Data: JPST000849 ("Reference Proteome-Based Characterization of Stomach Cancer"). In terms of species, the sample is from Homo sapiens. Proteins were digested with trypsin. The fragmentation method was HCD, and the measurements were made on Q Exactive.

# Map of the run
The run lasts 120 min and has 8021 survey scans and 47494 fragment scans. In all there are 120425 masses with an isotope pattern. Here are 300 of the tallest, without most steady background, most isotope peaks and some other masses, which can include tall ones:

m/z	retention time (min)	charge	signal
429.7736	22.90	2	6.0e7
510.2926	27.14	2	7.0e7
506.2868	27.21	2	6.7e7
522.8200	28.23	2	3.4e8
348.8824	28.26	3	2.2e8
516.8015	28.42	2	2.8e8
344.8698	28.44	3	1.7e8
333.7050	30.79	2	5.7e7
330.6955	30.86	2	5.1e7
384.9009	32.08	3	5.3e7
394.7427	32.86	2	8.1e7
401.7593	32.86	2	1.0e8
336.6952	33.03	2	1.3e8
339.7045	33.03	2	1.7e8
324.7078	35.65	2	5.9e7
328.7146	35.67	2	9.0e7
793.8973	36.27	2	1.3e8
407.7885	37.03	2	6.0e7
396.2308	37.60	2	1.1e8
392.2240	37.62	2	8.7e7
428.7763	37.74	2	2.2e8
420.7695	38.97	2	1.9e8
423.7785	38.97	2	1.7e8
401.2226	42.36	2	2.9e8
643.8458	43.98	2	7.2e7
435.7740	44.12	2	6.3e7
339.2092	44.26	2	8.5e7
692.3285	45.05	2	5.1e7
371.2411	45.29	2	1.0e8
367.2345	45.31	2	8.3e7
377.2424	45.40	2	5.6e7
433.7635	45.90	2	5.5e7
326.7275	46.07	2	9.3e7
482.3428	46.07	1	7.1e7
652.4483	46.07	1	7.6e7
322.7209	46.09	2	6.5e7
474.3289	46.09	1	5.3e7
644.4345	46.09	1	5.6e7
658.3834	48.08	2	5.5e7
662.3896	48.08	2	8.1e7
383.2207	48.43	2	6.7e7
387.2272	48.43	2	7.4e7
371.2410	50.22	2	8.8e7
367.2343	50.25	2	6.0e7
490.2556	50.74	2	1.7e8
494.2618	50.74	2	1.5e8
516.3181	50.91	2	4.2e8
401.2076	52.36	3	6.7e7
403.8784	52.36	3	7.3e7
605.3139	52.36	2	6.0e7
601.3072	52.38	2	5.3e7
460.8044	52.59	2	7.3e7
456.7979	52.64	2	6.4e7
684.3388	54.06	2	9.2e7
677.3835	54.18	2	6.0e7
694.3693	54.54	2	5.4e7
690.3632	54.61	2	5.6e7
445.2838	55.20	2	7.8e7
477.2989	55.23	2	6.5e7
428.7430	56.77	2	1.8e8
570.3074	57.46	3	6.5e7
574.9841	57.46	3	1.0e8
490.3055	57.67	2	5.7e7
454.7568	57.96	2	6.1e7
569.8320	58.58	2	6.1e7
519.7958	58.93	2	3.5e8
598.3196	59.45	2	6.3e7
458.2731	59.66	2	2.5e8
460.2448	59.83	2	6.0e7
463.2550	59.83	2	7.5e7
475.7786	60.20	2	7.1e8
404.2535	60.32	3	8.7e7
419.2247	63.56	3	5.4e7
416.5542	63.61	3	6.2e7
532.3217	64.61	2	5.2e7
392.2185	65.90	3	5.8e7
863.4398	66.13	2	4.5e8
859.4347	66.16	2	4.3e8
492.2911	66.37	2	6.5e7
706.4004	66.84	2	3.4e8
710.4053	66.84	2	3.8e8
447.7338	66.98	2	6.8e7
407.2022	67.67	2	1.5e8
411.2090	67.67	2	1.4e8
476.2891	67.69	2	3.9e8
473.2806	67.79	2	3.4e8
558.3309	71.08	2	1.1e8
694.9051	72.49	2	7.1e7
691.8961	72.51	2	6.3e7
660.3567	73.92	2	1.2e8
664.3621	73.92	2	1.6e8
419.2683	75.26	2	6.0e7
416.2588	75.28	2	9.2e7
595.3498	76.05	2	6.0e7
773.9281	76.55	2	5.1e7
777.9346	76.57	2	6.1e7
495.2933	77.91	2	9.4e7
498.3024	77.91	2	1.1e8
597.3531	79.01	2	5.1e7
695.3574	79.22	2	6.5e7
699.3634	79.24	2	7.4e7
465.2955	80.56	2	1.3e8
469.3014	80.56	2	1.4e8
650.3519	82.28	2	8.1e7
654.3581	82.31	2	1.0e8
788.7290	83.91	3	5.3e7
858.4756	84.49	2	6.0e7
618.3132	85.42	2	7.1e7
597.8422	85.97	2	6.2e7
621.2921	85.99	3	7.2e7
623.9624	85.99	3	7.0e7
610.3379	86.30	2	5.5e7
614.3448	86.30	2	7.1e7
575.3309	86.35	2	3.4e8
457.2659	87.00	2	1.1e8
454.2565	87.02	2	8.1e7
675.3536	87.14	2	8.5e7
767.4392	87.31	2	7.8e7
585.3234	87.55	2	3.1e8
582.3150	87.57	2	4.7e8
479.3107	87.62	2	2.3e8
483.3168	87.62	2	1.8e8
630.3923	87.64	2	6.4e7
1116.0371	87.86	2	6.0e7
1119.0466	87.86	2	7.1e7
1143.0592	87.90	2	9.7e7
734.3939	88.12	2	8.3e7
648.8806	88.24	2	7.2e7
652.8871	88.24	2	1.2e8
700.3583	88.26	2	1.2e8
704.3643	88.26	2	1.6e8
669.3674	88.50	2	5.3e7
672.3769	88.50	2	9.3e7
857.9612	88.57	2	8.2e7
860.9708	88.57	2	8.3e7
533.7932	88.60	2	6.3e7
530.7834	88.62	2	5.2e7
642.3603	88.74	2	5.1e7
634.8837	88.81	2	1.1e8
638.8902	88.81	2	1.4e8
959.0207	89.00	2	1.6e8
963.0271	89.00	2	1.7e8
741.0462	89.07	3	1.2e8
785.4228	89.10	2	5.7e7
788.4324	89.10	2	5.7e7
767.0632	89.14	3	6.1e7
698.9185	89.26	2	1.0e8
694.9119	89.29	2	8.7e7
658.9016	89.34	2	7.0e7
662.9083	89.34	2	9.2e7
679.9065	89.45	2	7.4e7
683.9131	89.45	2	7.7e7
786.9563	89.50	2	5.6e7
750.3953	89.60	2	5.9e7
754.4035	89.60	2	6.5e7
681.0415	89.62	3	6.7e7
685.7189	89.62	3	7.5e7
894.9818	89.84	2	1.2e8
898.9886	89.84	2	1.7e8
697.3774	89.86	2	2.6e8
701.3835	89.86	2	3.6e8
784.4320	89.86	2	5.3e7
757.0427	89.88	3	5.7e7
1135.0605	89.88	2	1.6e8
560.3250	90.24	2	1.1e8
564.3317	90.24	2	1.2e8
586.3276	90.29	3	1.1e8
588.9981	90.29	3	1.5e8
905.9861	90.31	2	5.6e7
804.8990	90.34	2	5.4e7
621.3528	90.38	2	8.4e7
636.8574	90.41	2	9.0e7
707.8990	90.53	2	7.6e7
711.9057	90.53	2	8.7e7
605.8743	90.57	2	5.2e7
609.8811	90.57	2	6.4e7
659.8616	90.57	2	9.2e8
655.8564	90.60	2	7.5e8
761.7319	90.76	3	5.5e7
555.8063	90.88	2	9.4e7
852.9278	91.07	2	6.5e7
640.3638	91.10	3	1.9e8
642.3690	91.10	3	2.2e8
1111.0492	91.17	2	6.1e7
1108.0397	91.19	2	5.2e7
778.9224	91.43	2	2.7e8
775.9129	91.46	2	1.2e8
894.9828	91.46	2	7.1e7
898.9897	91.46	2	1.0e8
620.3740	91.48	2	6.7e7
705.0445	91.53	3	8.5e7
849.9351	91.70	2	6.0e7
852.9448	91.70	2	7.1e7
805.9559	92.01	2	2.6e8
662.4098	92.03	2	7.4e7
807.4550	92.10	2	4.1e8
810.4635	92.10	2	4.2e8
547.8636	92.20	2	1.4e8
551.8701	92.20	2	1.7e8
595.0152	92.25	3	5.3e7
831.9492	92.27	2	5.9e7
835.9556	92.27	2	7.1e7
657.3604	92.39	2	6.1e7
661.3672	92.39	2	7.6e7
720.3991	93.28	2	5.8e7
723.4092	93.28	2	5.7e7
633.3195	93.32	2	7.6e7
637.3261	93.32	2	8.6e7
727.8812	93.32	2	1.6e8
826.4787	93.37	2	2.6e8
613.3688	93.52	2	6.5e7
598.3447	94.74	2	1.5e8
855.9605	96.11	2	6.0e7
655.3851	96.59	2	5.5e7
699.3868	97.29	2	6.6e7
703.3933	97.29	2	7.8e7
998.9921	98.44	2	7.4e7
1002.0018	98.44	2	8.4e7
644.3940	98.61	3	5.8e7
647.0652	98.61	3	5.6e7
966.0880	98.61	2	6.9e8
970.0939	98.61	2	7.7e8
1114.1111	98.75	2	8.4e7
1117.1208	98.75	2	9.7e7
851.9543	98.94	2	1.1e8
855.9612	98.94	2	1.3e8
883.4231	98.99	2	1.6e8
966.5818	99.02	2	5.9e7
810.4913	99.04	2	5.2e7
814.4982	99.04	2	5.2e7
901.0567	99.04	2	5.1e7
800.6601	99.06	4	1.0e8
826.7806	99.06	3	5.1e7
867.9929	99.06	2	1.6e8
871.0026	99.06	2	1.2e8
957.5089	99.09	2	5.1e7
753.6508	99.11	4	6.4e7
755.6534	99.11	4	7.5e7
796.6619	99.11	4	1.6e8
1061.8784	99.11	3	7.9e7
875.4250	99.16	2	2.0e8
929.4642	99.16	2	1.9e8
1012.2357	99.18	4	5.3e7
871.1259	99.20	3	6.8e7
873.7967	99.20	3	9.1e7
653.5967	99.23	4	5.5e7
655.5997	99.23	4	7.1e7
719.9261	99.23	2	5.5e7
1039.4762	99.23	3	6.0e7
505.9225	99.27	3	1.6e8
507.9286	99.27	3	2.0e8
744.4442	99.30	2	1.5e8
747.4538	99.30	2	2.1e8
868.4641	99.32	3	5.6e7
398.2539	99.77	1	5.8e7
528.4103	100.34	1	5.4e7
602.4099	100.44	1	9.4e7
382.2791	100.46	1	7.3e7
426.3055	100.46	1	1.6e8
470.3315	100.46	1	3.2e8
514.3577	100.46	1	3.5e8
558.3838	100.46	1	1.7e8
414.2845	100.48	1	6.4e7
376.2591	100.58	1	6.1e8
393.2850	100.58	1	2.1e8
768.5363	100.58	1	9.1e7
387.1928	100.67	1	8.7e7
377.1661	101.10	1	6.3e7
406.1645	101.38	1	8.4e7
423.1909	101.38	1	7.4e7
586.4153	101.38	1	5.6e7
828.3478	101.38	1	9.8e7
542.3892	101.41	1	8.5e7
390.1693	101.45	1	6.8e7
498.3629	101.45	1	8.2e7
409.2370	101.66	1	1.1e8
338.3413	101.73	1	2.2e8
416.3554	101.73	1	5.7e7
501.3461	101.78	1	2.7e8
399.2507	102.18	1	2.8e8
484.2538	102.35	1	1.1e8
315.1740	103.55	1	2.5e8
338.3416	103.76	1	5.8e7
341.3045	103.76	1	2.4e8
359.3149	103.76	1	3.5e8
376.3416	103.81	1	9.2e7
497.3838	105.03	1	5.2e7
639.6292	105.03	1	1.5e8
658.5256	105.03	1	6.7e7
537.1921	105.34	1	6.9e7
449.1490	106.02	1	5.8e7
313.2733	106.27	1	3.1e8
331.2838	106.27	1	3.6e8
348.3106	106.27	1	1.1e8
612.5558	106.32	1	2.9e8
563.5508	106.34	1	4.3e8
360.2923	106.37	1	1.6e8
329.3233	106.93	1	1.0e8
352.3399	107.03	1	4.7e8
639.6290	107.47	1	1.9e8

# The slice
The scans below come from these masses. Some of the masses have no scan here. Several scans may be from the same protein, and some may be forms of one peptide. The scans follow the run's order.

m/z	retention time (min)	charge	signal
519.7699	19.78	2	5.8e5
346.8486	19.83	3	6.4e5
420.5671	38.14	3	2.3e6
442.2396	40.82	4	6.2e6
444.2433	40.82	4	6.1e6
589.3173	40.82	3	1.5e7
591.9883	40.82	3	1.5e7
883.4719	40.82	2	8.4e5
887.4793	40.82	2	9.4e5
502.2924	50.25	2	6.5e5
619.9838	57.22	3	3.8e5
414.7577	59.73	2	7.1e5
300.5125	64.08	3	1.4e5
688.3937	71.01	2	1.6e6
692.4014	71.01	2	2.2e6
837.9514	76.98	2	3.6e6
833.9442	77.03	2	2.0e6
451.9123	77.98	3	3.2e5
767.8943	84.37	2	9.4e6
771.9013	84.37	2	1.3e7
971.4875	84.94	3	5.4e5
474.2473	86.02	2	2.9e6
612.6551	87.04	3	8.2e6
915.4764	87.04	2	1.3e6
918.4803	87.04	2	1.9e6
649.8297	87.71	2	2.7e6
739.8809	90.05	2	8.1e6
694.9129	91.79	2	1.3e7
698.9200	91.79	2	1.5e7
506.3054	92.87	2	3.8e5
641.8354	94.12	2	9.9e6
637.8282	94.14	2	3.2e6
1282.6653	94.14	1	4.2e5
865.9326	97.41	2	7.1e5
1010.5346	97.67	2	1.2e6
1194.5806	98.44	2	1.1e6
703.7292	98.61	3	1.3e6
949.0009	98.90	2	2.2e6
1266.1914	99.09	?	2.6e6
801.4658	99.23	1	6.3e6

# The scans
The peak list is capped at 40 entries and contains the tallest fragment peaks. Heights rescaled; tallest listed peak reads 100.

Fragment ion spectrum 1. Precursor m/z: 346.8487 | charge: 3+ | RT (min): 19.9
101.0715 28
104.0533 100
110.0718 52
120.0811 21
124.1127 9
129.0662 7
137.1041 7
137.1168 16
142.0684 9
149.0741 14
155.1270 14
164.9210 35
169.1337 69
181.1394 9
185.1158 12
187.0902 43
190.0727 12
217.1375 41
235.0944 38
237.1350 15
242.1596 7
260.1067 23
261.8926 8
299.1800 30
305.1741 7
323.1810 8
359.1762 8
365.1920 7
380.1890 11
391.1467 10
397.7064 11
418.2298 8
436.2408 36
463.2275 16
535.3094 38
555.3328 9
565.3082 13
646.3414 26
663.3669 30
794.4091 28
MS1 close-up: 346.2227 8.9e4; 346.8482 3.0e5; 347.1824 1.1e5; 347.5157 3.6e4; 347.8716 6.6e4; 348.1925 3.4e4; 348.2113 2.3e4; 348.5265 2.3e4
Labelled peaks: 101.0715 imm. Q; 104.0533 imm. M; 110.0718 imm. H; 137.1168 y1-H2O; 155.1270 y1; 217.1375 a2; 237.1350 internal VH; 242.1596 y2; 260.1067 internal MQ; 299.1800 y3; 323.1810 y6-H2O^2; 359.1762 internal MQV; 365.1920 internal QVH; 391.1467 internal MMQ; 397.7064 y7^2; 418.2298 y4-H2O; 436.2408 y4; 463.2275 y8^2; 535.3094 y5; 646.3414 y6-NH3; 663.3669 y6; 794.4091 y7
Assignment: IMMQVHGSK[+8.0142] (99%)

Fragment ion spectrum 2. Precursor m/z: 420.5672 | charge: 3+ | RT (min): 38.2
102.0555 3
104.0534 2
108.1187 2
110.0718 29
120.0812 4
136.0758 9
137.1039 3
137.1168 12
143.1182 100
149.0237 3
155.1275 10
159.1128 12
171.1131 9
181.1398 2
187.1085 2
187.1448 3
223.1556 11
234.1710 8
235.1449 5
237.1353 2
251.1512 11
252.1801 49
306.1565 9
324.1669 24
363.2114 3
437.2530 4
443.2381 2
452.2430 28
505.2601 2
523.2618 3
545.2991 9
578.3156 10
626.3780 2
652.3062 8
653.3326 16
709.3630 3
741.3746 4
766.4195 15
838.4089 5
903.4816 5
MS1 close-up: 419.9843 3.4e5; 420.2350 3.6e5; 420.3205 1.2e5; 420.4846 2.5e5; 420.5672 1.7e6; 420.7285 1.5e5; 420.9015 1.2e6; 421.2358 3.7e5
Labelled peaks: 102.0555 imm. E; 110.0718 imm. H; 137.1168 y1-H2O; 143.1182 a2; 155.1275 y1; 159.1128 internal SV-CO; 171.1131 b2; 187.1085 internal SV; 223.1556 internal HI-CO; 234.1710 y2-H2O; 237.1353 internal VH; 251.1512 internal HI; 252.1801 y2; 306.1565 internal SVH-H2O; 324.1669 internal SVH; 363.2114 y3-H2O; 437.2530 internal ISVH; 443.2381 y8-H2O^2; 452.2430 y8^2; 545.2991 y10^2; 653.3326 y6; 766.4195 y7; 903.4816 y8
Assignment: GISVHISNAEPK[+8.0142] (99%)

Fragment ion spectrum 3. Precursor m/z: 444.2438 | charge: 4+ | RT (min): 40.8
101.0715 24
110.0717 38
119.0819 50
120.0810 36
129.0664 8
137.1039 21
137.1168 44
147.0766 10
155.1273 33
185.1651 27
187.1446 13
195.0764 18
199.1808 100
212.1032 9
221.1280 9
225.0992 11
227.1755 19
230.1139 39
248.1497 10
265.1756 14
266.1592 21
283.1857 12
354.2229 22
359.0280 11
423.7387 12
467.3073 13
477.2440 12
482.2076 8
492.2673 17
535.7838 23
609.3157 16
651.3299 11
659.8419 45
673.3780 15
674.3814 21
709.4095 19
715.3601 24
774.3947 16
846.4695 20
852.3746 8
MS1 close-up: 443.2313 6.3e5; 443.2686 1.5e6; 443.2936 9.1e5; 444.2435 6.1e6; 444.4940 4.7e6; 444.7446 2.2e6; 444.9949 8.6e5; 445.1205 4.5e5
Labelled peaks: 101.0715 imm. Q; 110.0717 imm. H; 120.0810 imm. F; 137.1168 y1-H2O; 155.1273 y1; 199.1808 a2; 212.1032 internal TQ-H2O; 225.0992 internal SH; 227.1755 b2; 230.1139 internal TQ; 265.1756 y2-H2O; 266.1592 y2-NH3; 283.1857 y2; 354.2229 y3; 423.7387 y7^2; 467.3073 y4; 492.2673 y8^2; 535.7838 y9^2; 609.3157 y10^2; 651.3299 y11-NH3^2; 659.8419 y11^2; 709.4095 y6; 715.3601 y12-NH3^2; 774.3947 y13^2; 846.4695 y7
Assignment: LITQTFSHHNQLAQK[+8.0142] (99%)

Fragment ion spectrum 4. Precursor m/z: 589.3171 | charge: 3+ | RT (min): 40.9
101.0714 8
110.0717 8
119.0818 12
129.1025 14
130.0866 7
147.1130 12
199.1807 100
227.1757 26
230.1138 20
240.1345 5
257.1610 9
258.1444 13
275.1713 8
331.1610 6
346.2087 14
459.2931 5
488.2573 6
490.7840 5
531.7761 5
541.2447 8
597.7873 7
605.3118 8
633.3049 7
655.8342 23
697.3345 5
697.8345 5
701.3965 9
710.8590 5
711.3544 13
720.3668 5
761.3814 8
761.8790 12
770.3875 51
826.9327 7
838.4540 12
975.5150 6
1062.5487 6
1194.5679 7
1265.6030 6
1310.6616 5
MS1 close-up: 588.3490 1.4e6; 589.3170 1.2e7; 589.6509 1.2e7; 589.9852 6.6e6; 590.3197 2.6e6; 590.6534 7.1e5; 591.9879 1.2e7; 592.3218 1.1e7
Compared with scan 3, the neutral mass is about 8.02 Da lighter. Recurring here: that scan's b2. Shifted by that mass: scan 3's y1 to 147.1130, y2 to 275.1713, y3 to 346.2087, y4 to 459.2931, y6 to 701.3965.
Labelled peaks: 101.0714 imm. Q; 110.0717 imm. H; 129.1025 y1-H2O; 130.0866 y1-NH3; 147.1130 y1; 199.1807 a2; 227.1757 b2; 230.1138 internal TQ; 257.1610 y2-H2O; 258.1444 y2-NH3; 275.1713 y2; 331.1610 internal TQT; 346.2087 y3; 459.2931 y4; 488.2573 y8^2; 531.7761 y9^2; 605.3118 y10^2; 655.8342 y11^2; 701.3965 y6; 711.3544 y12-NH3^2; 761.3814 y13-H2O^2; 761.8790 y13-NH3^2; 770.3875 y13^2; 826.9327 y14^2; 838.4540 y7; 975.5150 y8; 1062.5487 y9; 1310.6616 y11
Assignment: LITQTFSHHNQLAQK (99%)

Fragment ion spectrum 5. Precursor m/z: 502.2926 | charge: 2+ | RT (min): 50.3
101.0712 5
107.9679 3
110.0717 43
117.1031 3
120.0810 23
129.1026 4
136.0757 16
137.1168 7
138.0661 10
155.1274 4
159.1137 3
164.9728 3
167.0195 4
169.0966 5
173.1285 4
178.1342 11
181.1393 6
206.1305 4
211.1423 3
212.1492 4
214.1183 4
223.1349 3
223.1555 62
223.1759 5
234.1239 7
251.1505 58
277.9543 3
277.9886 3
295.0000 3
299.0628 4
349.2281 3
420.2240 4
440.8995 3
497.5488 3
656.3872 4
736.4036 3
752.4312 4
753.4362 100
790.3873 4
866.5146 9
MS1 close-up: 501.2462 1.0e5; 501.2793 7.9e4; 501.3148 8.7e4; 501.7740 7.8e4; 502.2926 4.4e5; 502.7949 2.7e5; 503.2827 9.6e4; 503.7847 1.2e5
Labelled peaks: 101.0712 imm. Q; 110.0717 imm. H; 120.0810 imm. F; 181.1393 y1; 211.1423 internal LP; 223.1555 a2; 251.1505 b2; 656.3872 y5; 736.4036 b6; 753.4362 y6; 866.5146 y7
Assignment: HLPLQFSR[+6.0201] (98%)

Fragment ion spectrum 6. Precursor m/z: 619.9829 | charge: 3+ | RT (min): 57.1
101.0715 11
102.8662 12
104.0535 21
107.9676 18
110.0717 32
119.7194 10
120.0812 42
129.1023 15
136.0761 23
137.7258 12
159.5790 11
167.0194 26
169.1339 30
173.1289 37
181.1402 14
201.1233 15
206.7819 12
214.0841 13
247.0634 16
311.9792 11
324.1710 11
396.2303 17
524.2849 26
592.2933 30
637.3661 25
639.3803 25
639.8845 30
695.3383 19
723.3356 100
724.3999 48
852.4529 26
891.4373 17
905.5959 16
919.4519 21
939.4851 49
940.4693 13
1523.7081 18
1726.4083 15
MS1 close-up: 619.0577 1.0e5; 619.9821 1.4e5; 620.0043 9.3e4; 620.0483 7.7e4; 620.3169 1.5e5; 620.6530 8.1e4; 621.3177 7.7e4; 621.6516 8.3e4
Labelled peaks: 101.0715 imm. Q; 104.0535 imm. M; 173.1289 internal SL-CO; 181.1402 y1; 201.1233 internal SL; 396.2303 y3; 524.2849 y4; 592.2933 b4; 637.3661 y5; 695.3383 a5; 723.3356 b5; 724.3999 y6; 852.4529 y7; 919.4519 b7; 939.4851 y8
Assignment: R[+6.0201]WENMPVSQSLQTNR[+6.0201] (90%)

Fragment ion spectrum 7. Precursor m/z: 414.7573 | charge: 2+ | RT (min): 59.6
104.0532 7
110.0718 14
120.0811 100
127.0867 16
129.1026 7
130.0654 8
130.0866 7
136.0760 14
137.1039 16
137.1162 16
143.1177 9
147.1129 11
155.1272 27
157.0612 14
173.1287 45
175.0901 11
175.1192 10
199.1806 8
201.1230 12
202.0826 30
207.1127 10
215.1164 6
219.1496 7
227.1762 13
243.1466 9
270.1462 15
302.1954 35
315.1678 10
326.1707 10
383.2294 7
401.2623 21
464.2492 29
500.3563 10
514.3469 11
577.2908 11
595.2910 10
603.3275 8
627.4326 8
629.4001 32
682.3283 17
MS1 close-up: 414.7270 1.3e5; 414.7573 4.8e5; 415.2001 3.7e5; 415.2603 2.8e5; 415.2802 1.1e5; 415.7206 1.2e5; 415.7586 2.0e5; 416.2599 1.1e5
Labelled peaks: 120.0811 imm. F; 137.1162 y1-H2O; 155.1272 y1; 202.0826 b2; 302.1954 y2; 315.1678 b3; 401.2623 y3; 514.3469 y4; 627.4326 y5
Assignment: SNILVFK[+8.0142] (99%)

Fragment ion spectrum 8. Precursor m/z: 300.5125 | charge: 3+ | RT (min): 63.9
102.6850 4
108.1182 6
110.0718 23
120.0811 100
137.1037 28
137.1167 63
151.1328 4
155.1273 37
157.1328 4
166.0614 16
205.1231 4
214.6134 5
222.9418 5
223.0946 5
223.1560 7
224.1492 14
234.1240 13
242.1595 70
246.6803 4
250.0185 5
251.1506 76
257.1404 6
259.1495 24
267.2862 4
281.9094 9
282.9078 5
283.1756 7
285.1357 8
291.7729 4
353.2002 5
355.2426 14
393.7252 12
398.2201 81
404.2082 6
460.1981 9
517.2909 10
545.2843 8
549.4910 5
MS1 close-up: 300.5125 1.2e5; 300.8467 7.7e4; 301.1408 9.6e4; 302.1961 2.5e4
Labelled peaks: 110.0718 imm. H; 120.0811 imm. F; 137.1167 y1-H2O; 155.1273 y1; 223.1560 a2; 224.1492 y2-H2O; 242.1595 y2; 251.1506 b2; 257.1404 internal HF-CO; 285.1357 internal HF; 355.2426 y3; 393.7252 y6^2; 398.2201 b3; 517.2909 a4; 545.2843 b4
Assignment: IHFFLSK[+8.0142] (99%)

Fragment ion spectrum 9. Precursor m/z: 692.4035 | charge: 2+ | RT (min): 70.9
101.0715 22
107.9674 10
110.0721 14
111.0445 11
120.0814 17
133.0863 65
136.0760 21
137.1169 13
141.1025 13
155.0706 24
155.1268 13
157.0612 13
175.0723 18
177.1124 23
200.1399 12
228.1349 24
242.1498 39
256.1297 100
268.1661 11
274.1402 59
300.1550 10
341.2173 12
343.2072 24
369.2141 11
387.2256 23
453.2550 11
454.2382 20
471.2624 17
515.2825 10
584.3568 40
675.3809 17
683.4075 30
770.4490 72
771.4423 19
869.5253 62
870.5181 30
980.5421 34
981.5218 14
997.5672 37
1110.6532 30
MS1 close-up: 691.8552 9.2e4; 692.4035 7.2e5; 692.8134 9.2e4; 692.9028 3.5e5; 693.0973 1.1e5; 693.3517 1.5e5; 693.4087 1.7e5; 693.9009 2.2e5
Labelled peaks: 101.0715 imm. Q; 137.1169 y1-H2O; 155.1268 y1; 157.0612 b2-H2O; 175.0723 b2; 200.1399 internal QV-CO; 228.1349 internal QV; 242.1498 internal LQ; 256.1297 b3-H2O; 274.1402 b3; 341.2173 internal VLQ; 343.2072 y3; 369.2141 b4-H2O; 387.2256 b4; 453.2550 y4-H2O; 454.2382 y4-NH3; 471.2624 y4; 515.2825 b5; 584.3568 y5; 683.4075 y6; 770.4490 y7; 869.5253 y8; 980.5421 y9-NH3; 997.5672 y9; 1110.6532 y10
Assignment: SSVLQVSVLQSTK[+8.0142] (99%)

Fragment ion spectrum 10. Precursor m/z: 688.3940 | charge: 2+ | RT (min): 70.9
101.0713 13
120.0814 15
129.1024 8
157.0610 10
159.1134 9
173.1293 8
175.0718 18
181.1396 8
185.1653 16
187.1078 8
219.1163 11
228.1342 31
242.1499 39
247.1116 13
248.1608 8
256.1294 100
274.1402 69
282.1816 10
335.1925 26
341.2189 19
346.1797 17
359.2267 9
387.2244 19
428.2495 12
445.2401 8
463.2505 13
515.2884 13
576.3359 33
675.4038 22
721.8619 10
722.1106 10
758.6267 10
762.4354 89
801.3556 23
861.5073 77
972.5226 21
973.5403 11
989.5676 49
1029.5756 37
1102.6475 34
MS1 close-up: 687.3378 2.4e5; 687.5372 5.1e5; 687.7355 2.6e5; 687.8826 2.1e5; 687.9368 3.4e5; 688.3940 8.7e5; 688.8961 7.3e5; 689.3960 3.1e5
Against scan 9, this peptide measures about 8.02 Da lighter. Recurring here: that scan's b2, b3, b4 and b5. Moved by the same mass: scan 9's y3 to 335.1925, y4 to 463.2505, y5 to 576.3359, y6 to 675.4038, y7 to 762.4354.
Labelled peaks: 101.0713 imm. Q; 129.1024 y1-H2O; 157.0610 b2-H2O; 159.1134 internal SV-CO; 175.0718 b2; 187.1078 internal SV; 228.1342 internal QV; 242.1499 internal LQ; 248.1608 y2; 256.1294 b3-H2O; 274.1402 b3; 335.1925 y3; 341.2189 internal VLQ; 359.2267 a4; 387.2244 b4; 428.2495 internal SVLQ; 445.2401 y4-H2O; 463.2505 y4; 515.2884 b5; 576.3359 y5; 675.4038 y6; 762.4354 y7; 861.5073 y8; 989.5676 y9; 1102.6475 y10
Assignment: SSVLQVSVLQSTK (99%)

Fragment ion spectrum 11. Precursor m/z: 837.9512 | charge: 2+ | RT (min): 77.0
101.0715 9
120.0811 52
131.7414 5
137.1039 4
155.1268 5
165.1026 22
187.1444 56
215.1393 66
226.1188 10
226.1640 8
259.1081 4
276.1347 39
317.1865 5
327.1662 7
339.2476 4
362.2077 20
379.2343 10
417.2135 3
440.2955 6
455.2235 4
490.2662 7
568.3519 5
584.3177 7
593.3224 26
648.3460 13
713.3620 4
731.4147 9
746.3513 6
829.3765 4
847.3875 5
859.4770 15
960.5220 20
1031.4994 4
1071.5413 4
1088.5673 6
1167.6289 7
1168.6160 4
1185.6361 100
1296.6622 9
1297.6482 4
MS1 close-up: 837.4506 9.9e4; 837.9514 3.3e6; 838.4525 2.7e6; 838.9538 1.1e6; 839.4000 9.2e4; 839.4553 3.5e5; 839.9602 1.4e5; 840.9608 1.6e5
Labelled peaks: 101.0715 imm. Q; 120.0811 imm. F; 155.1268 y1; 187.1444 a2; 215.1393 b2; 226.1188 internal QP; 226.1640 y2; 276.1347 internal FQ; 327.1662 internal PQT; 339.2476 y3; 362.2077 b3; 440.2955 y4; 455.2235 internal QPQT; 490.2662 b4; 568.3519 y5; 584.3177 y11-H2O^2; 593.3224 y11^2; 648.3460 y12-H2O^2; 731.4147 y6; 859.4770 y8; 960.5220 y9; 1167.6289 y11-H2O; 1168.6160 y11-NH3; 1185.6361 y11; 1296.6622 y12-NH3
Assignment: TLFQPQTGAYQTLAK[+8.0142] (99%)

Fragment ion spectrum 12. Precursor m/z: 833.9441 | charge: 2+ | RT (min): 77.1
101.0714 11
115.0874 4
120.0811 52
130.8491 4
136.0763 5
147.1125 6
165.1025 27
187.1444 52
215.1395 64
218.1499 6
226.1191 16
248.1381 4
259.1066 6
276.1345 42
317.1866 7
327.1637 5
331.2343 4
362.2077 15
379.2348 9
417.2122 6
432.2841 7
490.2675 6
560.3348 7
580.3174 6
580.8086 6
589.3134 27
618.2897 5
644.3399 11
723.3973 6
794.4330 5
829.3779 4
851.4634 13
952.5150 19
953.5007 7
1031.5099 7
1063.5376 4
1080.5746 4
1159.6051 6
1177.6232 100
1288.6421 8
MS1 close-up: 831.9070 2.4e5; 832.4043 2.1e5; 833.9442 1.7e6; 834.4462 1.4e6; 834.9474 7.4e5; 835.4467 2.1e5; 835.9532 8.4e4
Compared with scan 11, this peptide measures about 8.01 Da lighter. The peaks in common include scan 11's b2, b3 and b4. Moved by the same mass: scan 11's y1 to 147.1125, y2 to 218.1499, y3 to 331.2343, y4 to 432.2841, y5 to 560.3348.
Labelled peaks: 101.0714 imm. Q; 120.0811 imm. F; 136.0763 imm. Y; 147.1125 y1; 187.1444 a2; 215.1395 b2; 218.1499 y2; 226.1191 internal QP; 248.1381 internal FQ-CO; 276.1345 internal FQ; 327.1637 internal PQT; 331.2343 y3; 362.2077 b3; 432.2841 y4; 490.2675 b4; 560.3348 y5; 580.3174 y11-H2O^2; 580.8086 y11-NH3^2; 589.3134 y11^2; 618.2897 internal PQTGAY; 644.3399 y12-H2O^2; 723.3973 y6; 794.4330 y7; 851.4634 y8; 952.5150 y9; 1063.5376 y10-NH3; 1080.5746 y10; 1159.6051 y11-H2O; 1177.6232 y11; 1288.6421 y12-NH3
Assignment: TLFQPQTGAYQTLAK (99%)

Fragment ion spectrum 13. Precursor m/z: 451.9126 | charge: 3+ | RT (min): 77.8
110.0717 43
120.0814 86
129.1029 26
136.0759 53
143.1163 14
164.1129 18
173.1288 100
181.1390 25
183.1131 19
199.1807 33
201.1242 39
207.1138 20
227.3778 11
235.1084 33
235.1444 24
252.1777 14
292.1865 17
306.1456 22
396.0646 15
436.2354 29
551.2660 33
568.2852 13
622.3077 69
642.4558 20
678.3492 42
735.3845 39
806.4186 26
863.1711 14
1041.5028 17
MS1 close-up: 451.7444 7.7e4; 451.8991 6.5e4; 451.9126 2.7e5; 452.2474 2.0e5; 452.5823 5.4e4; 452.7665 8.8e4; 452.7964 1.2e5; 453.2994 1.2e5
Labelled peaks: 110.0717 imm. H; 120.0814 imm. F; 173.1288 a2; 183.1131 b2-H2O; 201.1242 b2; 207.1138 internal SF-CO; 235.1084 internal SF; 292.1865 y2; 306.1456 internal SFA; 436.2354 y4; 551.2660 y5; 622.3077 y6; 735.3845 y7; 806.4186 y8
Assignment: LSLSFALADGSHK[+8.0142] (99%)

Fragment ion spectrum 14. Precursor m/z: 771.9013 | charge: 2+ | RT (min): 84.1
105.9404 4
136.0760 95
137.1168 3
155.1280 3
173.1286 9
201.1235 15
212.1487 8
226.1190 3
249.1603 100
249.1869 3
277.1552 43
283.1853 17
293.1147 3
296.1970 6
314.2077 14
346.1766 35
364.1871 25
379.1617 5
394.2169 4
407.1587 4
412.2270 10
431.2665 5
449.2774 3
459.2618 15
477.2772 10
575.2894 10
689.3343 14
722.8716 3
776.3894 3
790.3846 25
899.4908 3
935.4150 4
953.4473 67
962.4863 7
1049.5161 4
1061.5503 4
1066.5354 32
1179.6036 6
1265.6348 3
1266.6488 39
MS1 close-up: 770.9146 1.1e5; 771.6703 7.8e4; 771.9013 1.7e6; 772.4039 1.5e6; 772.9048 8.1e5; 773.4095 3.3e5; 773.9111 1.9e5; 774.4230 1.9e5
Labelled peaks: 136.0760 imm. Y; 137.1168 y1-H2O; 155.1280 y1; 173.1286 internal IS-CO; 201.1235 internal IS; 212.1487 y2; 249.1603 a2; 277.1552 b2; 283.1853 y3; 293.1147 internal YE; 296.1970 internal ISL-H2O; 314.2077 internal ISL; 346.1766 b3-H2O; 364.1871 b3; 379.1617 internal YTN; 394.2169 y4-H2O; 407.1587 internal NYE; 412.2270 y4; 449.2774 a4; 459.2618 b4-H2O; 477.2772 b4; 575.2894 y5; 689.3343 y6; 790.3846 y7; 953.4473 y8; 1049.5161 y9-NH3; 1066.5354 y9; 1179.6036 y10; 1266.6488 y11
Assignment: YISLIYTNYEAGK[+8.0142] (99%)

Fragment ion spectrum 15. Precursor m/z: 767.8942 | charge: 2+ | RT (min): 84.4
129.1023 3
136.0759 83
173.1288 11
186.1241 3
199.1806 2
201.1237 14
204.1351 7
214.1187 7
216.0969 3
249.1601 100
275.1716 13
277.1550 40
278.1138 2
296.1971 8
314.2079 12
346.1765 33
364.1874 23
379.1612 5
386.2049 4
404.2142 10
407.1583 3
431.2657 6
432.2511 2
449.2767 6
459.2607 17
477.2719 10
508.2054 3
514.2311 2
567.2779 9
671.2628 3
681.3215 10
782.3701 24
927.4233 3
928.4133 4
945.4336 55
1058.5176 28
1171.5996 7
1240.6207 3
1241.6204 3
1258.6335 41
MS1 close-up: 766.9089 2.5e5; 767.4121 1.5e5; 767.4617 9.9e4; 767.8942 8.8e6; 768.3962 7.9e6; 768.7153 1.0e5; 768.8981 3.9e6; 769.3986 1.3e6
Relative to scan 14, the neutral mass is about 8.01 Da lighter. Recurring here: that scan's b2, b3 and b4. Moved by the same mass: that scan's y2 to 204.1351, y3 to 275.1716, y4 to 404.2142, y5 to 567.2779, y6 to 681.3215.
Labelled peaks: 129.1023 y1-H2O; 136.0759 imm. Y; 173.1288 internal IS-CO; 186.1241 y2-H2O; 201.1237 internal IS; 204.1351 y2; 216.0969 internal TN; 249.1601 a2; 275.1716 y3; 277.1550 b2; 278.1138 internal NY; 296.1971 internal ISL-H2O; 314.2079 internal ISL; 346.1765 b3-H2O; 364.1874 b3; 379.1612 internal YTN; 386.2049 y4-H2O; 404.2142 y4; 407.1583 internal NYE; 449.2767 a4; 459.2607 b4-H2O; 477.2719 b4; 508.2054 internal TNYE; 567.2779 y5; 681.3215 y6; 782.3701 y7; 927.4233 y8-H2O; 928.4133 y8-NH3; 945.4336 y8; 1058.5176 y9; 1171.5996 y10; 1240.6207 y11-H2O; 1241.6204 y11-H2O+i; 1258.6335 y11
Assignment: YISLIYTNYEAGK (99%)

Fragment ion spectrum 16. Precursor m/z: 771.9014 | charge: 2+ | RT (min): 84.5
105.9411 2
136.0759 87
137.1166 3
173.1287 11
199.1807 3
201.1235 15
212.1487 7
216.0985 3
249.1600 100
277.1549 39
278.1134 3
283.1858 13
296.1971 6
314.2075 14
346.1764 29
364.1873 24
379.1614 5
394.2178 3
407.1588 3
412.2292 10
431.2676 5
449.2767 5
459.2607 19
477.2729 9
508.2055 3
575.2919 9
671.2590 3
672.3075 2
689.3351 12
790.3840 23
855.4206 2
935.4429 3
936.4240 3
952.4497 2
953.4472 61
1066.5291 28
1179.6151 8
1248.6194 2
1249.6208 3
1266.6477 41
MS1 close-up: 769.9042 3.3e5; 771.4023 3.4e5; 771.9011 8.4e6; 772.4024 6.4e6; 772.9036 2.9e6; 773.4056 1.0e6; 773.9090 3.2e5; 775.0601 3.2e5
Same precursor as scan 14 and at about the same time. Shared peaks include that scan's y4, y5, y6, y7, y8, y9, y10 and y11.
Labelled peaks: 136.0759 imm. Y; 137.1166 y1-H2O; 173.1287 internal IS-CO; 201.1235 internal IS; 212.1487 y2; 216.0985 internal TN; 249.1600 a2; 277.1549 b2; 278.1134 internal NY; 283.1858 y3; 296.1971 internal ISL-H2O; 314.2075 internal ISL; 346.1764 b3-H2O; 364.1873 b3; 379.1614 internal YTN; 394.2178 y4-H2O; 407.1588 internal NYE; 412.2292 y4; 449.2767 a4; 459.2607 b4-H2O; 477.2729 b4; 508.2055 internal TNYE; 575.2919 y5; 672.3075 y6-NH3; 689.3351 y6; 790.3840 y7; 935.4429 y8-H2O; 936.4240 y8-NH3; 953.4472 y8; 1066.5291 y9; 1179.6151 y10; 1249.6208 y11-NH3; 1266.6477 y11
Assignment: YISLIYTNYEAGK[+8.0142] (99%)

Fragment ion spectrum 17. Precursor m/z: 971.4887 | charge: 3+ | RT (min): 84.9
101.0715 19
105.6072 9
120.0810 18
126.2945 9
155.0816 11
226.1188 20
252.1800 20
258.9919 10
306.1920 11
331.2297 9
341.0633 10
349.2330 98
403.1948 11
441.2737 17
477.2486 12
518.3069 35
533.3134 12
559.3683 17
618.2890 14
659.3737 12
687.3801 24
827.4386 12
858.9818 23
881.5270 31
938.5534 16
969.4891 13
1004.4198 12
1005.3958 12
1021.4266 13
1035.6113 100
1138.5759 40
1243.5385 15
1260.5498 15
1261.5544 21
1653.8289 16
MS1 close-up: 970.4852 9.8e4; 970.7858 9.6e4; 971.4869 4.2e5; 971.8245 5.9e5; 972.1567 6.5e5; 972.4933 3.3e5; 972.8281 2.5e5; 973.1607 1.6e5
Labelled peaks: 101.0715 imm. Q; 120.0810 imm. F; 155.0816 b2; 226.1188 internal PQ; 252.1800 y2; 349.2330 y3; 403.1948 internal YPAA; 441.2737 y8^2; 477.2486 internal PGPPQ; 518.3069 y10^2; 559.3683 y5; 618.2890 internal PTFGSQ; 881.5270 y8; 938.5534 y9; 1004.4198 b10-NH3; 1021.4266 b10; 1035.6113 y10; 1243.5385 b13-NH3; 1260.5498 b13; 1261.5544 b13+i
Assignment: GPQSNYGGPYPAAPTFGSQPGPPQPLPPK[+8.0142] (90%)

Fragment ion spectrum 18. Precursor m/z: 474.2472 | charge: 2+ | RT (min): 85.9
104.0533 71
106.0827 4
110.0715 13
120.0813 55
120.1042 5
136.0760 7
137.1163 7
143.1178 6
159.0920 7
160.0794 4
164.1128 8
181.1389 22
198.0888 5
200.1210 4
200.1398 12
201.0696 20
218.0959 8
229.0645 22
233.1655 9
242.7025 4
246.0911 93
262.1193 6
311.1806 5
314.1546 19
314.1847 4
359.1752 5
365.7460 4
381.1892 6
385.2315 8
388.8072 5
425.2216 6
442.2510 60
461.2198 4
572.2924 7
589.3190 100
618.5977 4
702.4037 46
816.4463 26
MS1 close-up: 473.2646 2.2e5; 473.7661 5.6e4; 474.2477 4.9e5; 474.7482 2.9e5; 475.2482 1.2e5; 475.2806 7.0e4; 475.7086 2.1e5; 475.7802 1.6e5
Labelled peaks: 104.0533 imm. M; 120.0813 imm. F; 164.1128 y1-NH3; 181.1389 y1; 218.0959 a2; 229.0645 b2-NH3; 246.0911 b2; 262.1193 internal FGG; 311.1806 y2-NH3; 359.1752 b3; 385.2315 y3; 425.2216 y4-NH3; 442.2510 y4; 572.2924 y5-NH3; 589.3190 y5; 702.4037 y6; 816.4463 y7
Assignment: MNIFGGFR[+6.0201] (99%)

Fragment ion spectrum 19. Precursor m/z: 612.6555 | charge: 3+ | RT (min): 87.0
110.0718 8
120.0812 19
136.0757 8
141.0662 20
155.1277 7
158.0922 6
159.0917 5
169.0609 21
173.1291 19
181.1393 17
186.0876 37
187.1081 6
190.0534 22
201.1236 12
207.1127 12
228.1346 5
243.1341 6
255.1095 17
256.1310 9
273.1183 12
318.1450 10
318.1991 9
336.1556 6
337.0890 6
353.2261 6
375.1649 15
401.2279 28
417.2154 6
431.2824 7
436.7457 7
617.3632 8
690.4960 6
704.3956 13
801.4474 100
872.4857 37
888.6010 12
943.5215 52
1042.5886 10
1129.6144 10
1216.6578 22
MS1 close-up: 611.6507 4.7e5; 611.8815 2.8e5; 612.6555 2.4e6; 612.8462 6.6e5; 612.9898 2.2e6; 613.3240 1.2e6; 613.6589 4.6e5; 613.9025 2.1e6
Labelled peaks: 110.0718 imm. H; 120.0812 imm. F; 158.0922 a2; 159.0917 imm. W; 169.0609 b2-NH3; 173.1291 internal TV-CO; 181.1393 y1; 186.0876 b2; 187.1081 internal VS; 201.1236 internal TV; 255.1095 b3-H2O; 256.1310 internal APS; 273.1183 b3; 318.1450 internal SFT-H2O; 318.1991 y2; 336.1556 internal SFT; 401.2279 y6^2; 431.2824 y3; 436.7457 y7^2; 617.3632 y4; 704.3956 y5; 801.4474 y6; 872.4857 y7; 943.5215 y8; 1042.5886 y9; 1129.6144 y10; 1216.6578 y11
Assignment: ANSFTVSSVAAPSWLHR[+6.0201] (99%)

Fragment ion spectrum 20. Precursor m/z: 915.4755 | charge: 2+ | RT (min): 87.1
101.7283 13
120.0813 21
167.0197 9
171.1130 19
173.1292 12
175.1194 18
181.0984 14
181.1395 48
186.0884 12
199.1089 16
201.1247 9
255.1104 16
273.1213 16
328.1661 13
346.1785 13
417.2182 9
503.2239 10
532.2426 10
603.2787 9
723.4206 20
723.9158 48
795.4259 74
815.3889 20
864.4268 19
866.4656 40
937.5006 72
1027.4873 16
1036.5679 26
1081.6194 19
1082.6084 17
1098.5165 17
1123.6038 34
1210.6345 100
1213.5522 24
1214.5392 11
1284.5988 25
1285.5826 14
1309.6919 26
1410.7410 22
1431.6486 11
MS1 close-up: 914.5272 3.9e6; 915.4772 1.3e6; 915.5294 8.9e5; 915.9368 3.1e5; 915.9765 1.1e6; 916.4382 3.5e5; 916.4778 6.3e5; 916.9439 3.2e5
Compared with scan 19, this peptide measures about 6.01 Da lighter. Shared peaks include scan 19's b2 and b3. Shifted by that mass: that scan's y6 to 795.4259, y7 to 866.4656, y8 to 937.5006, y9 to 1036.5679, y10 to 1123.6038.
Labelled peaks: 120.0813 imm. F; 171.1130 internal VA; 173.1292 internal TV-CO; 175.1194 y1; 186.0884 b2; 201.1247 internal TV; 255.1104 b3-H2O; 273.1213 b3; 503.2239 b5-H2O; 603.2787 b6-NH3; 795.4259 y6; 866.4656 y7; 937.5006 y8; 1036.5679 y9; 1123.6038 y10; 1210.6345 y11; 1309.6919 y12; 1410.7410 y13
Assignment: ANSFTVSSVAAPSWLHR (90%)

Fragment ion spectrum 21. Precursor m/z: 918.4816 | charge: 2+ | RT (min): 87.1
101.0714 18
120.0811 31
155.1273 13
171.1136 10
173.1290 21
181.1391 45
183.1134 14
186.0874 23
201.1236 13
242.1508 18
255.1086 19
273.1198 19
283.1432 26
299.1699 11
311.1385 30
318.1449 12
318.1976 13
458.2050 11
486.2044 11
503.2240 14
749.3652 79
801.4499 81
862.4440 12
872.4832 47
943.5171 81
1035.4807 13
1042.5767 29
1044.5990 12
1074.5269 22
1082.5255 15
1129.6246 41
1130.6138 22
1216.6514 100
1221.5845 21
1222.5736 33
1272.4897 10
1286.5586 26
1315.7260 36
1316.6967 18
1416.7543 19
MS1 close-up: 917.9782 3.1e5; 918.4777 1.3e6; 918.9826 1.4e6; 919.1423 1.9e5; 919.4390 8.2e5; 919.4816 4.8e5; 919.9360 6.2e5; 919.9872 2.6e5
The same neutral mass as scan 19, in a different charge state and at about the same time. Shared peaks include scan 19's y1, y2, y6, y7, y8, y9, y10 and y11.
Labelled peaks: 120.0811 imm. F; 171.1136 internal VA; 173.1290 internal TV-CO; 181.1391 y1; 183.1134 internal TV-H2O; 186.0874 b2; 201.1236 internal TV; 242.1508 internal VAA; 255.1086 b3-H2O; 273.1198 b3; 318.1976 y2; 503.2240 b5-H2O; 801.4499 y6; 872.4832 y7; 943.5171 y8; 1042.5767 y9; 1129.6246 y10; 1216.6514 y11; 1315.7260 y12; 1416.7543 y13
Assignment: ANSFTVSSVAAPSWLHR[+6.0201] (99%)

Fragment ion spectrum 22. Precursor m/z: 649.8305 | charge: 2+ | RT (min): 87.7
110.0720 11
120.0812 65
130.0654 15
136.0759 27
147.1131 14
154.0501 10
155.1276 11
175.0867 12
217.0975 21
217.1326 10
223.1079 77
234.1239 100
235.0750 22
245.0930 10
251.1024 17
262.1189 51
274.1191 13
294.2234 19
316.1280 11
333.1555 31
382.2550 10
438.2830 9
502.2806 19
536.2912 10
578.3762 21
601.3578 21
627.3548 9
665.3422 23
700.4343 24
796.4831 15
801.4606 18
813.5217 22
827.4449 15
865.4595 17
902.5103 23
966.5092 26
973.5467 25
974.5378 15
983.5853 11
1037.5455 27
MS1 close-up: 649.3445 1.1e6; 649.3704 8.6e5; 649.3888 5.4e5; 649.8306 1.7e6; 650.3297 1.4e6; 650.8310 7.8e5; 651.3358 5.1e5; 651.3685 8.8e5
Labelled peaks: 120.0812 imm. F; 136.0759 imm. Y; 155.1276 y1; 223.1079 internal YS-CO; 234.1239 a2; 235.0750 internal SM[+15.9949]; 245.0930 b2-NH3; 251.1024 internal YS; 262.1189 b2; 316.1280 b3-NH3; 333.1555 b3; 438.2830 y4-CH4SO; 502.2806 y4; 665.3422 y5; 801.4606 y7-CH4SO; 865.4595 y7; 902.5103 y8-CH4SO; 966.5092 y8; 973.5467 y9-CH4SO; 1037.5455 y9
Assignment: NFATSLYSM[+15.9949]IK[+8.0142] (99%)

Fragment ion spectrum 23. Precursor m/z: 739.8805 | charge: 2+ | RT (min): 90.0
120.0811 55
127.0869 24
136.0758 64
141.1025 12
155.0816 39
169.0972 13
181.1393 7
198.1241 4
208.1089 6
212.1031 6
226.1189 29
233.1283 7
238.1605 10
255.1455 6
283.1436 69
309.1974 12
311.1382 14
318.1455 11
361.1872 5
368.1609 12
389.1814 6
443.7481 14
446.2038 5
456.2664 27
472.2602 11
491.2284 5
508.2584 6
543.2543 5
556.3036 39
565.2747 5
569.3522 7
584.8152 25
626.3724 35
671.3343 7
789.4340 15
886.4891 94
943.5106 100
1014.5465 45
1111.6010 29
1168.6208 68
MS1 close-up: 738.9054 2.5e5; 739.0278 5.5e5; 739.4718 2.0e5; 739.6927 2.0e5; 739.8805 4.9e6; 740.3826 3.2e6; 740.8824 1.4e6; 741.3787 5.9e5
Labelled peaks: 120.0811 imm. F; 127.0869 internal GP-CO; 136.0758 imm. Y; 141.1025 internal PA-CO; 155.0816 internal GP; 169.0972 internal PA; 181.1393 y1; 226.1189 internal GPA; 238.1605 y2; 283.1436 a2; 309.1974 y3; 311.1382 b2; 318.1455 internal YGP; 368.1609 b3; 389.1814 internal YGPA; 443.7481 y8^2; 456.2664 y4; 472.2602 y9^2; 543.2543 internal PAGPYG; 556.3036 y11^2; 569.3522 y5; 584.8152 y12^2; 626.3724 y6; 789.4340 y7; 886.4891 y8; 943.5106 y9; 1014.5465 y10; 1111.6010 y11; 1168.6208 y12
Assignment: FYGPAGPYGIFAGR[+6.0201] (99%)

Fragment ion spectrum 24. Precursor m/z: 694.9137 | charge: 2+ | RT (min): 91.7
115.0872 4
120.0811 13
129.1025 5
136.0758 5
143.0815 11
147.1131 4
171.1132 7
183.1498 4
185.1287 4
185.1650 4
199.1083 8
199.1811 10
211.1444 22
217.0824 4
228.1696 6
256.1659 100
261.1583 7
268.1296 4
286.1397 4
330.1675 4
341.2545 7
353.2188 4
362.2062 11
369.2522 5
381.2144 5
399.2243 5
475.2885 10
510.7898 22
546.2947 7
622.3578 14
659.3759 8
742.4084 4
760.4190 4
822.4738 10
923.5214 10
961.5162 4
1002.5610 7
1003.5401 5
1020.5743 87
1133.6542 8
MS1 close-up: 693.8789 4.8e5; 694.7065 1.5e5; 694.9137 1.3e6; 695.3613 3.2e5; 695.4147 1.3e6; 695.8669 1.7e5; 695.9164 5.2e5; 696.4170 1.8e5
Labelled peaks: 115.0872 a2; 120.0811 imm. F; 129.1025 y1-H2O; 143.0815 b2; 147.1131 y1; 171.1132 internal PT-CO; 183.1498 internal LP-CO; 185.1287 internal AI; 199.1083 internal PT; 211.1444 internal LP; 228.1696 a3; 256.1659 b3; 261.1583 y2; 268.1296 internal PTS-H2O; 286.1397 internal PTS; 341.2545 a4; 362.2062 y3; 369.2522 b4; 399.2243 internal LPTS; 475.2885 y4; 510.7898 y9^2; 546.2947 internal PTSIF; 622.3578 y5; 659.3759 internal PTSIFL; 822.4738 y7; 923.5214 y8; 1002.5610 y9-H2O; 1003.5401 y9-NH3; 1020.5743 y9; 1133.6542 y10
Assignment: AAILPTSIFLTNK (99%)

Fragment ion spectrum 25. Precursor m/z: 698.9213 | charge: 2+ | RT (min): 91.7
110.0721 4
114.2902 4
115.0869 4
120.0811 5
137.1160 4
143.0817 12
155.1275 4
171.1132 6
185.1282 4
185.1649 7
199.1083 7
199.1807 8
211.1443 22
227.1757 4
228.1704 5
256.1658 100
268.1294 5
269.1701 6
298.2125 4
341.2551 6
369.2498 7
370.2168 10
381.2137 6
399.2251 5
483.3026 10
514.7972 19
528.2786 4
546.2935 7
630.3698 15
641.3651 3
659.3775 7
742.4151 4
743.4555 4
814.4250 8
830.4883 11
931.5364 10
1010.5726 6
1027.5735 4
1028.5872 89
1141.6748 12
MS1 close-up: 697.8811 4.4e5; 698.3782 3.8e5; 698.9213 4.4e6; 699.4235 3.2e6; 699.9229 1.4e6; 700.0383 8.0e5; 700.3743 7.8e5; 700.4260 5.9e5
Against scan 24, this peptide measures about 8.02 Da heavier. Shared peaks include scan 24's b2, b3 and b4. Shifted by that mass: scan 24's y1 to 155.1275, y2 to 269.1701, y3 to 370.2168, y4 to 483.3026, y5 to 630.3698.
Labelled peaks: 115.0869 a2; 120.0811 imm. F; 137.1160 y1-H2O; 143.0817 b2; 155.1275 y1; 171.1132 internal PT-CO; 185.1282 internal AI; 199.1083 internal PT; 199.1807 internal IL-CO; 211.1443 internal LP; 227.1757 internal IL; 228.1704 a3; 256.1658 b3; 269.1701 y2; 298.2125 internal AIL; 341.2551 a4; 369.2498 b4; 370.2168 y3; 399.2251 internal LPTS; 483.3026 y4; 514.7972 y9^2; 546.2935 internal PTSIF; 630.3698 y5; 659.3775 internal PTSIFL; 743.4555 y6; 830.4883 y7; 931.5364 y8; 1010.5726 y9-H2O; 1028.5872 y9; 1141.6748 y10
Assignment: AAILPTSIFLTNK[+8.0142] (99%)

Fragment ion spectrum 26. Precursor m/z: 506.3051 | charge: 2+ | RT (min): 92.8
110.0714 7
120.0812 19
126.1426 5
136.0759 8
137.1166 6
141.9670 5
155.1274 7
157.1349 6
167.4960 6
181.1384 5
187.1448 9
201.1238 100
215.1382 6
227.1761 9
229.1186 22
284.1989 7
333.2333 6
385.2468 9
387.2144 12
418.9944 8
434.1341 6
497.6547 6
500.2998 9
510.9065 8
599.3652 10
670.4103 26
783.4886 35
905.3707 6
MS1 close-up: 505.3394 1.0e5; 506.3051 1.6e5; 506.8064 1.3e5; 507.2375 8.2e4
Labelled peaks: 137.1166 y1-H2O; 155.1274 y1; 187.1448 internal LT-CO; 201.1238 a2; 215.1382 internal LT; 227.1761 internal IL; 229.1186 b2; 284.1989 internal LAV; 385.2468 internal AVLT; 387.2144 y3; 500.2998 y4; 599.3652 y5; 670.4103 y6; 783.4886 y7
Assignment: DILAVLTMK[+8.0142] (99%)

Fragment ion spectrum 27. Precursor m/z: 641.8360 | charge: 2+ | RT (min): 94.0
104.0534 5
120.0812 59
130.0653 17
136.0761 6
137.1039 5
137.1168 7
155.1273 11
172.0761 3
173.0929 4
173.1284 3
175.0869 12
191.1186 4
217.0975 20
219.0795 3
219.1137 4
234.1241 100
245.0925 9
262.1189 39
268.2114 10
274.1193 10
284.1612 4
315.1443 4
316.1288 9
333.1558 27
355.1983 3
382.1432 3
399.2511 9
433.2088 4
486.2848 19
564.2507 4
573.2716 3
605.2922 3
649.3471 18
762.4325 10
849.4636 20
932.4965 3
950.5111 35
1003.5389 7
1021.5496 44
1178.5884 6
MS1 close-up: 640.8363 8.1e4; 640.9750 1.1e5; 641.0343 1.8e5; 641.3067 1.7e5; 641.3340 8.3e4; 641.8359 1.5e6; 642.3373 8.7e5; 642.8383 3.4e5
Relative to scan 22, the neutral mass is about 15.99 Da lighter. The peaks in common include scan 22's b2, b3 and y1. Moved by the same mass: scan 22's y4 to 486.2848, y5 to 649.3471, y7 to 849.4636, y8 to 950.5111, y9 to 1021.5496.
Labelled peaks: 104.0534 imm. M; 120.0812 imm. F; 136.0761 imm. Y; 137.1168 y1-H2O; 155.1273 y1; 173.0929 internal AT; 191.1186 internal FA-CO; 219.0795 internal SM; 219.1137 internal FA; 234.1241 a2; 245.0925 b2-NH3; 262.1189 b2; 268.2114 y2; 315.1443 b3-H2O; 316.1288 b3-NH3; 333.1558 b3; 382.1432 internal YSM; 399.2511 y3; 486.2848 y4; 649.3471 y5; 762.4325 y6; 849.4636 y7; 932.4965 y8-H2O; 950.5111 y8; 1003.5389 y9-H2O; 1021.5496 y9
Assignment: NFATSLYSMIK[+8.0142] (99%)

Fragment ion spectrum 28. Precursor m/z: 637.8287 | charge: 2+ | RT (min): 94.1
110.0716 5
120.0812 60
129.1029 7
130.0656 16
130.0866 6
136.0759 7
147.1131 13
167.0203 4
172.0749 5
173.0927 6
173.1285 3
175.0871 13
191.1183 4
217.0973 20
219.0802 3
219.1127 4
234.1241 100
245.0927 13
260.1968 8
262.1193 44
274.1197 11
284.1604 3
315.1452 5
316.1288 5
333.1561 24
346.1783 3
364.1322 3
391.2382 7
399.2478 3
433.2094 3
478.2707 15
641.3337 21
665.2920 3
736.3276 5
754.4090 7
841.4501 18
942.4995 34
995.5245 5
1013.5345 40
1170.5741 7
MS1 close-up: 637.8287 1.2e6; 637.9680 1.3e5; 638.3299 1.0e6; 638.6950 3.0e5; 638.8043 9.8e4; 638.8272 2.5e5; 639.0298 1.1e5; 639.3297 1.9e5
Compared with scan 27, this peptide measures about 8.01 Da lighter. The peaks in common include scan 27's b2 and b3. Shifted by that mass: that scan's y1 to 147.1131, y2 to 260.1968, y3 to 391.2382, y4 to 478.2707, y5 to 641.3337.
Labelled peaks: 120.0812 imm. F; 129.1029 y1-H2O; 130.0866 y1-NH3; 136.0759 imm. Y; 147.1131 y1; 173.0927 internal AT; 191.1183 internal FA-CO; 219.0802 internal SM; 219.1127 internal FA; 234.1241 a2; 245.0927 b2-NH3; 260.1968 y2; 262.1193 b2; 315.1452 b3-H2O; 316.1288 b3-NH3; 333.1561 b3; 391.2382 y3; 478.2707 y4; 641.3337 y5; 841.4501 y7; 942.4995 y8; 995.5245 y9-H2O; 1013.5345 y9
Assignment: NFATSLYSMIK (99%)

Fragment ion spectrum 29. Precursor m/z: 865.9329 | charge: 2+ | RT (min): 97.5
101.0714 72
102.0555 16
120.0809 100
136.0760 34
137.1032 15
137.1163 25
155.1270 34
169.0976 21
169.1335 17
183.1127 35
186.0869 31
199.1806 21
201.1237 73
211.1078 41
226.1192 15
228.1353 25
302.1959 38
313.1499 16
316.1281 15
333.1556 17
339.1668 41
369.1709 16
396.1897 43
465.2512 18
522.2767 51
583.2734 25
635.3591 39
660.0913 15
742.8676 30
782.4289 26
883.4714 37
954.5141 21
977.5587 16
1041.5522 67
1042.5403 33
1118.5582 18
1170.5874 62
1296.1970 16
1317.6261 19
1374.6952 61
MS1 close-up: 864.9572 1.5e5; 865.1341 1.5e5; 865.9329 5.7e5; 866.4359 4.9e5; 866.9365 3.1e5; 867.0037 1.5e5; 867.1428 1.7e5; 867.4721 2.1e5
Labelled peaks: 101.0714 imm. Q; 102.0555 a1; 120.0809 imm. F; 136.0760 imm. Y; 137.1163 y1-H2O; 155.1270 y1; 186.0869 internal QG; 201.1237 a2; 211.1078 b2-H2O; 228.1353 internal VQ; 302.1959 y2; 333.1556 internal QGF; 339.1668 b3-H2O; 396.1897 b4-H2O; 465.2512 y3; 522.2767 y4; 635.3591 y5; 742.8676 y13-H2O^2; 782.4289 y6; 883.4714 y7; 954.5141 y8; 1041.5522 y9; 1170.5874 y10; 1374.6952 y12
Assignment: EVQGFESATFLGYFK[+8.0142] (99%)

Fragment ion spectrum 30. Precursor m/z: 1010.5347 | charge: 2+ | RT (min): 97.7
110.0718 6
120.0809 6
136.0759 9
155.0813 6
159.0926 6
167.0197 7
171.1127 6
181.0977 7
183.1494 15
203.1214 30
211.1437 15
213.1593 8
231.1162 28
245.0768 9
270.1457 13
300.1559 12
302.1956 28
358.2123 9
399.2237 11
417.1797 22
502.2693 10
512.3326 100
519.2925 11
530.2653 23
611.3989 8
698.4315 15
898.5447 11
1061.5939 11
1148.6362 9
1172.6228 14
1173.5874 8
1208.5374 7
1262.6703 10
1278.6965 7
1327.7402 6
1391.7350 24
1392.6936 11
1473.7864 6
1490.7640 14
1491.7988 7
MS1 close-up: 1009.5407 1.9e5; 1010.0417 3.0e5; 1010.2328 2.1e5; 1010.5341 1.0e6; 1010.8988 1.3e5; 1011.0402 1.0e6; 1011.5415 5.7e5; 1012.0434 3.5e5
Labelled peaks: 120.0809 imm. F; 136.0759 imm. Y; 171.1127 internal VA; 183.1494 internal PI-CO; 203.1214 a2; 211.1437 internal PI; 213.1593 internal LV; 231.1162 b2; 300.1559 internal ADL; 302.1956 y2; 358.2123 internal PIF; 399.2237 internal VADL; 417.1797 b4; 502.2693 a5; 512.3326 y4; 530.2653 b5; 611.3989 y5; 698.4315 y6; 898.5447 y8; 1061.5939 y9; 1148.6362 y10; 1262.6703 y11; 1391.7350 y12; 1473.7864 y13-NH3
Assignment: MVADLVENSYSISVPIFK[+8.0142] (99%)

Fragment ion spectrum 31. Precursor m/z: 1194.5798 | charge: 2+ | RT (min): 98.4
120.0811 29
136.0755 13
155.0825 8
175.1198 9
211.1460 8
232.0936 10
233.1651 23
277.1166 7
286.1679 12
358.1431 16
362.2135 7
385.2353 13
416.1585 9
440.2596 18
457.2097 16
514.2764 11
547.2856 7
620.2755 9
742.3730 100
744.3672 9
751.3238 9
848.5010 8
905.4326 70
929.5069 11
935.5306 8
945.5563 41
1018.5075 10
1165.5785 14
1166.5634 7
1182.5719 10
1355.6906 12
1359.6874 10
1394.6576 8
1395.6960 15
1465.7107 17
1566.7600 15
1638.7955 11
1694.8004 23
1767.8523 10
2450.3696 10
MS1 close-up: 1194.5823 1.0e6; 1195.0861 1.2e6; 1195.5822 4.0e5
Labelled peaks: 120.0811 imm. F; 136.0755 imm. Y; 232.0936 internal SGS; 233.1651 a2; 286.1679 y2; 358.1431 internal PME; 385.2353 y3; 457.2097 internal PMEV; 514.2764 y4; 742.3730 y6; 905.4326 y7; 1018.5075 y8; 1165.5785 y9; 1465.7107 y12; 1566.7600 y13
Assignment: FISGSMAGATAQTFIYPMEVMK[+8.0142] (90%)

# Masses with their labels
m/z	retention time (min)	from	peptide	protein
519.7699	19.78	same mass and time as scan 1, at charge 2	IMMQVHGSK[+8.0142]	SLC25A24
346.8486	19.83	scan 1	IMMQVHGSK[+8.0142]	SLC25A24
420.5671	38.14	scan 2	GISVHISNAEPK[+8.0142]	TARDBP
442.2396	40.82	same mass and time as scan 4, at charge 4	LITQTFSHHNQLAQK	NUDC
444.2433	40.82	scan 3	LITQTFSHHNQLAQK[+8.0142]	NUDC
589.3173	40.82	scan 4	LITQTFSHHNQLAQK	NUDC
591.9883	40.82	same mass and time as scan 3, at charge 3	LITQTFSHHNQLAQK[+8.0142]	NUDC
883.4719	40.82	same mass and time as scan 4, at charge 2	LITQTFSHHNQLAQK	NUDC
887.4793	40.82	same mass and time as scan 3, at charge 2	LITQTFSHHNQLAQK[+8.0142]	NUDC
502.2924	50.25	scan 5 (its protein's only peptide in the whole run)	HLPLQFSR[+6.0201]	POLA1 (rests on one peptide)
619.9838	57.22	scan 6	R[+6.0201]WENMPVSQSLQTNR[+6.0201]	VPS36
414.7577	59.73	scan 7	SNILVFK[+8.0142]	HSPA14
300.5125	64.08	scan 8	IHFFLSK[+8.0142]	DEK
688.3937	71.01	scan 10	SSVLQVSVLQSTK	PDE12
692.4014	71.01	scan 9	SSVLQVSVLQSTK[+8.0142]	PDE12
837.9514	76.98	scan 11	TLFQPQTGAYQTLAK[+8.0142]	SEC24C
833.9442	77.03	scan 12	TLFQPQTGAYQTLAK	SEC24C
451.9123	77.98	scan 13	LSLSFALADGSHK[+8.0142]	PDE12
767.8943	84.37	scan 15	YISLIYTNYEAGK	GSTP1
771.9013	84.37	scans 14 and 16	YISLIYTNYEAGK[+8.0142]	GSTP1
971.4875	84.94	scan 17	GPQSNYGGPYPAAPTFGSQPGPPQPLPPK[+8.0142]	SEC24C
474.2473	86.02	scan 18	MNIFGGFR[+6.0201]	SLC25A24
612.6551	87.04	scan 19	ANSFTVSSVAAPSWLHR[+6.0201]	HDLBP
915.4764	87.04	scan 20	ANSFTVSSVAAPSWLHR	HDLBP
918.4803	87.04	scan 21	ANSFTVSSVAAPSWLHR[+6.0201]	HDLBP
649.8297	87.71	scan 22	NFATSLYSM[+15.9949]IK[+8.0142]	ANXA5
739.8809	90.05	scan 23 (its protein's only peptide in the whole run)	FYGPAGPYGIFAGR[+6.0201]	PGRMC2 (rests on one peptide)
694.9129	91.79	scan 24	AAILPTSIFLTNK	PRMT5
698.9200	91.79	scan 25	AAILPTSIFLTNK[+8.0142]	PRMT5
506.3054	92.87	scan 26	DILAVLTMK[+8.0142]	HSPA14
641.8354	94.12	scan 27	NFATSLYSMIK[+8.0142]	ANXA5
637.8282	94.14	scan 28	NFATSLYSMIK	ANXA5
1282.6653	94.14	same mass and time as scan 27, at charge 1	NFATSLYSMIK[+8.0142]	ANXA5
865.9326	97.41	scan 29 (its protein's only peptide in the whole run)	EVQGFESATFLGYFK[+8.0142]	GSN (rests on one peptide)
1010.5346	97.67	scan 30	MVADLVENSYSISVPIFK[+8.0142]	HDLBP
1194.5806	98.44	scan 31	FISGSMAGATAQTFIYPMEVMK[+8.0142]	SLC25A24
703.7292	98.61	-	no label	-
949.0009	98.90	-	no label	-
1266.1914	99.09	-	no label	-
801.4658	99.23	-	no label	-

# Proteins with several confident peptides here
- Scans 1, 18 and 31: 3 peptides of Mitochondrial adenyl nucleotide antiporter SLC25A24 (SLC25A24, Q6NUK1). These scans cover residues 220-228, 232-239 and 292-313 of its 477 residues.
- Scans 7 and 26: 2 peptides of Heat shock 70 kDa protein 14 (HSPA14, Q0VDF9). These scans cover residues 191-197 and 475-483 of its 509 residues.
- Scans 9, 10 and 13: 2 peptides of 2',5'-phosphodiesterase 12 (PDE12, Q6L8Q7). These scans cover residues 49-61 and 432-444 of its 609 residues.
- Scans 11, 12 and 17: 2 peptides of Protein transport protein Sec24C (SEC24C, P53992). These scans cover residues 291-319 and 671-685 of its 1094 residues.
- Scans 19, 20, 21 and 30: 2 peptides of Vigilin (HDLBP, Q00341). These scans cover residues 361-377 and 573-590 of its 1268 residues.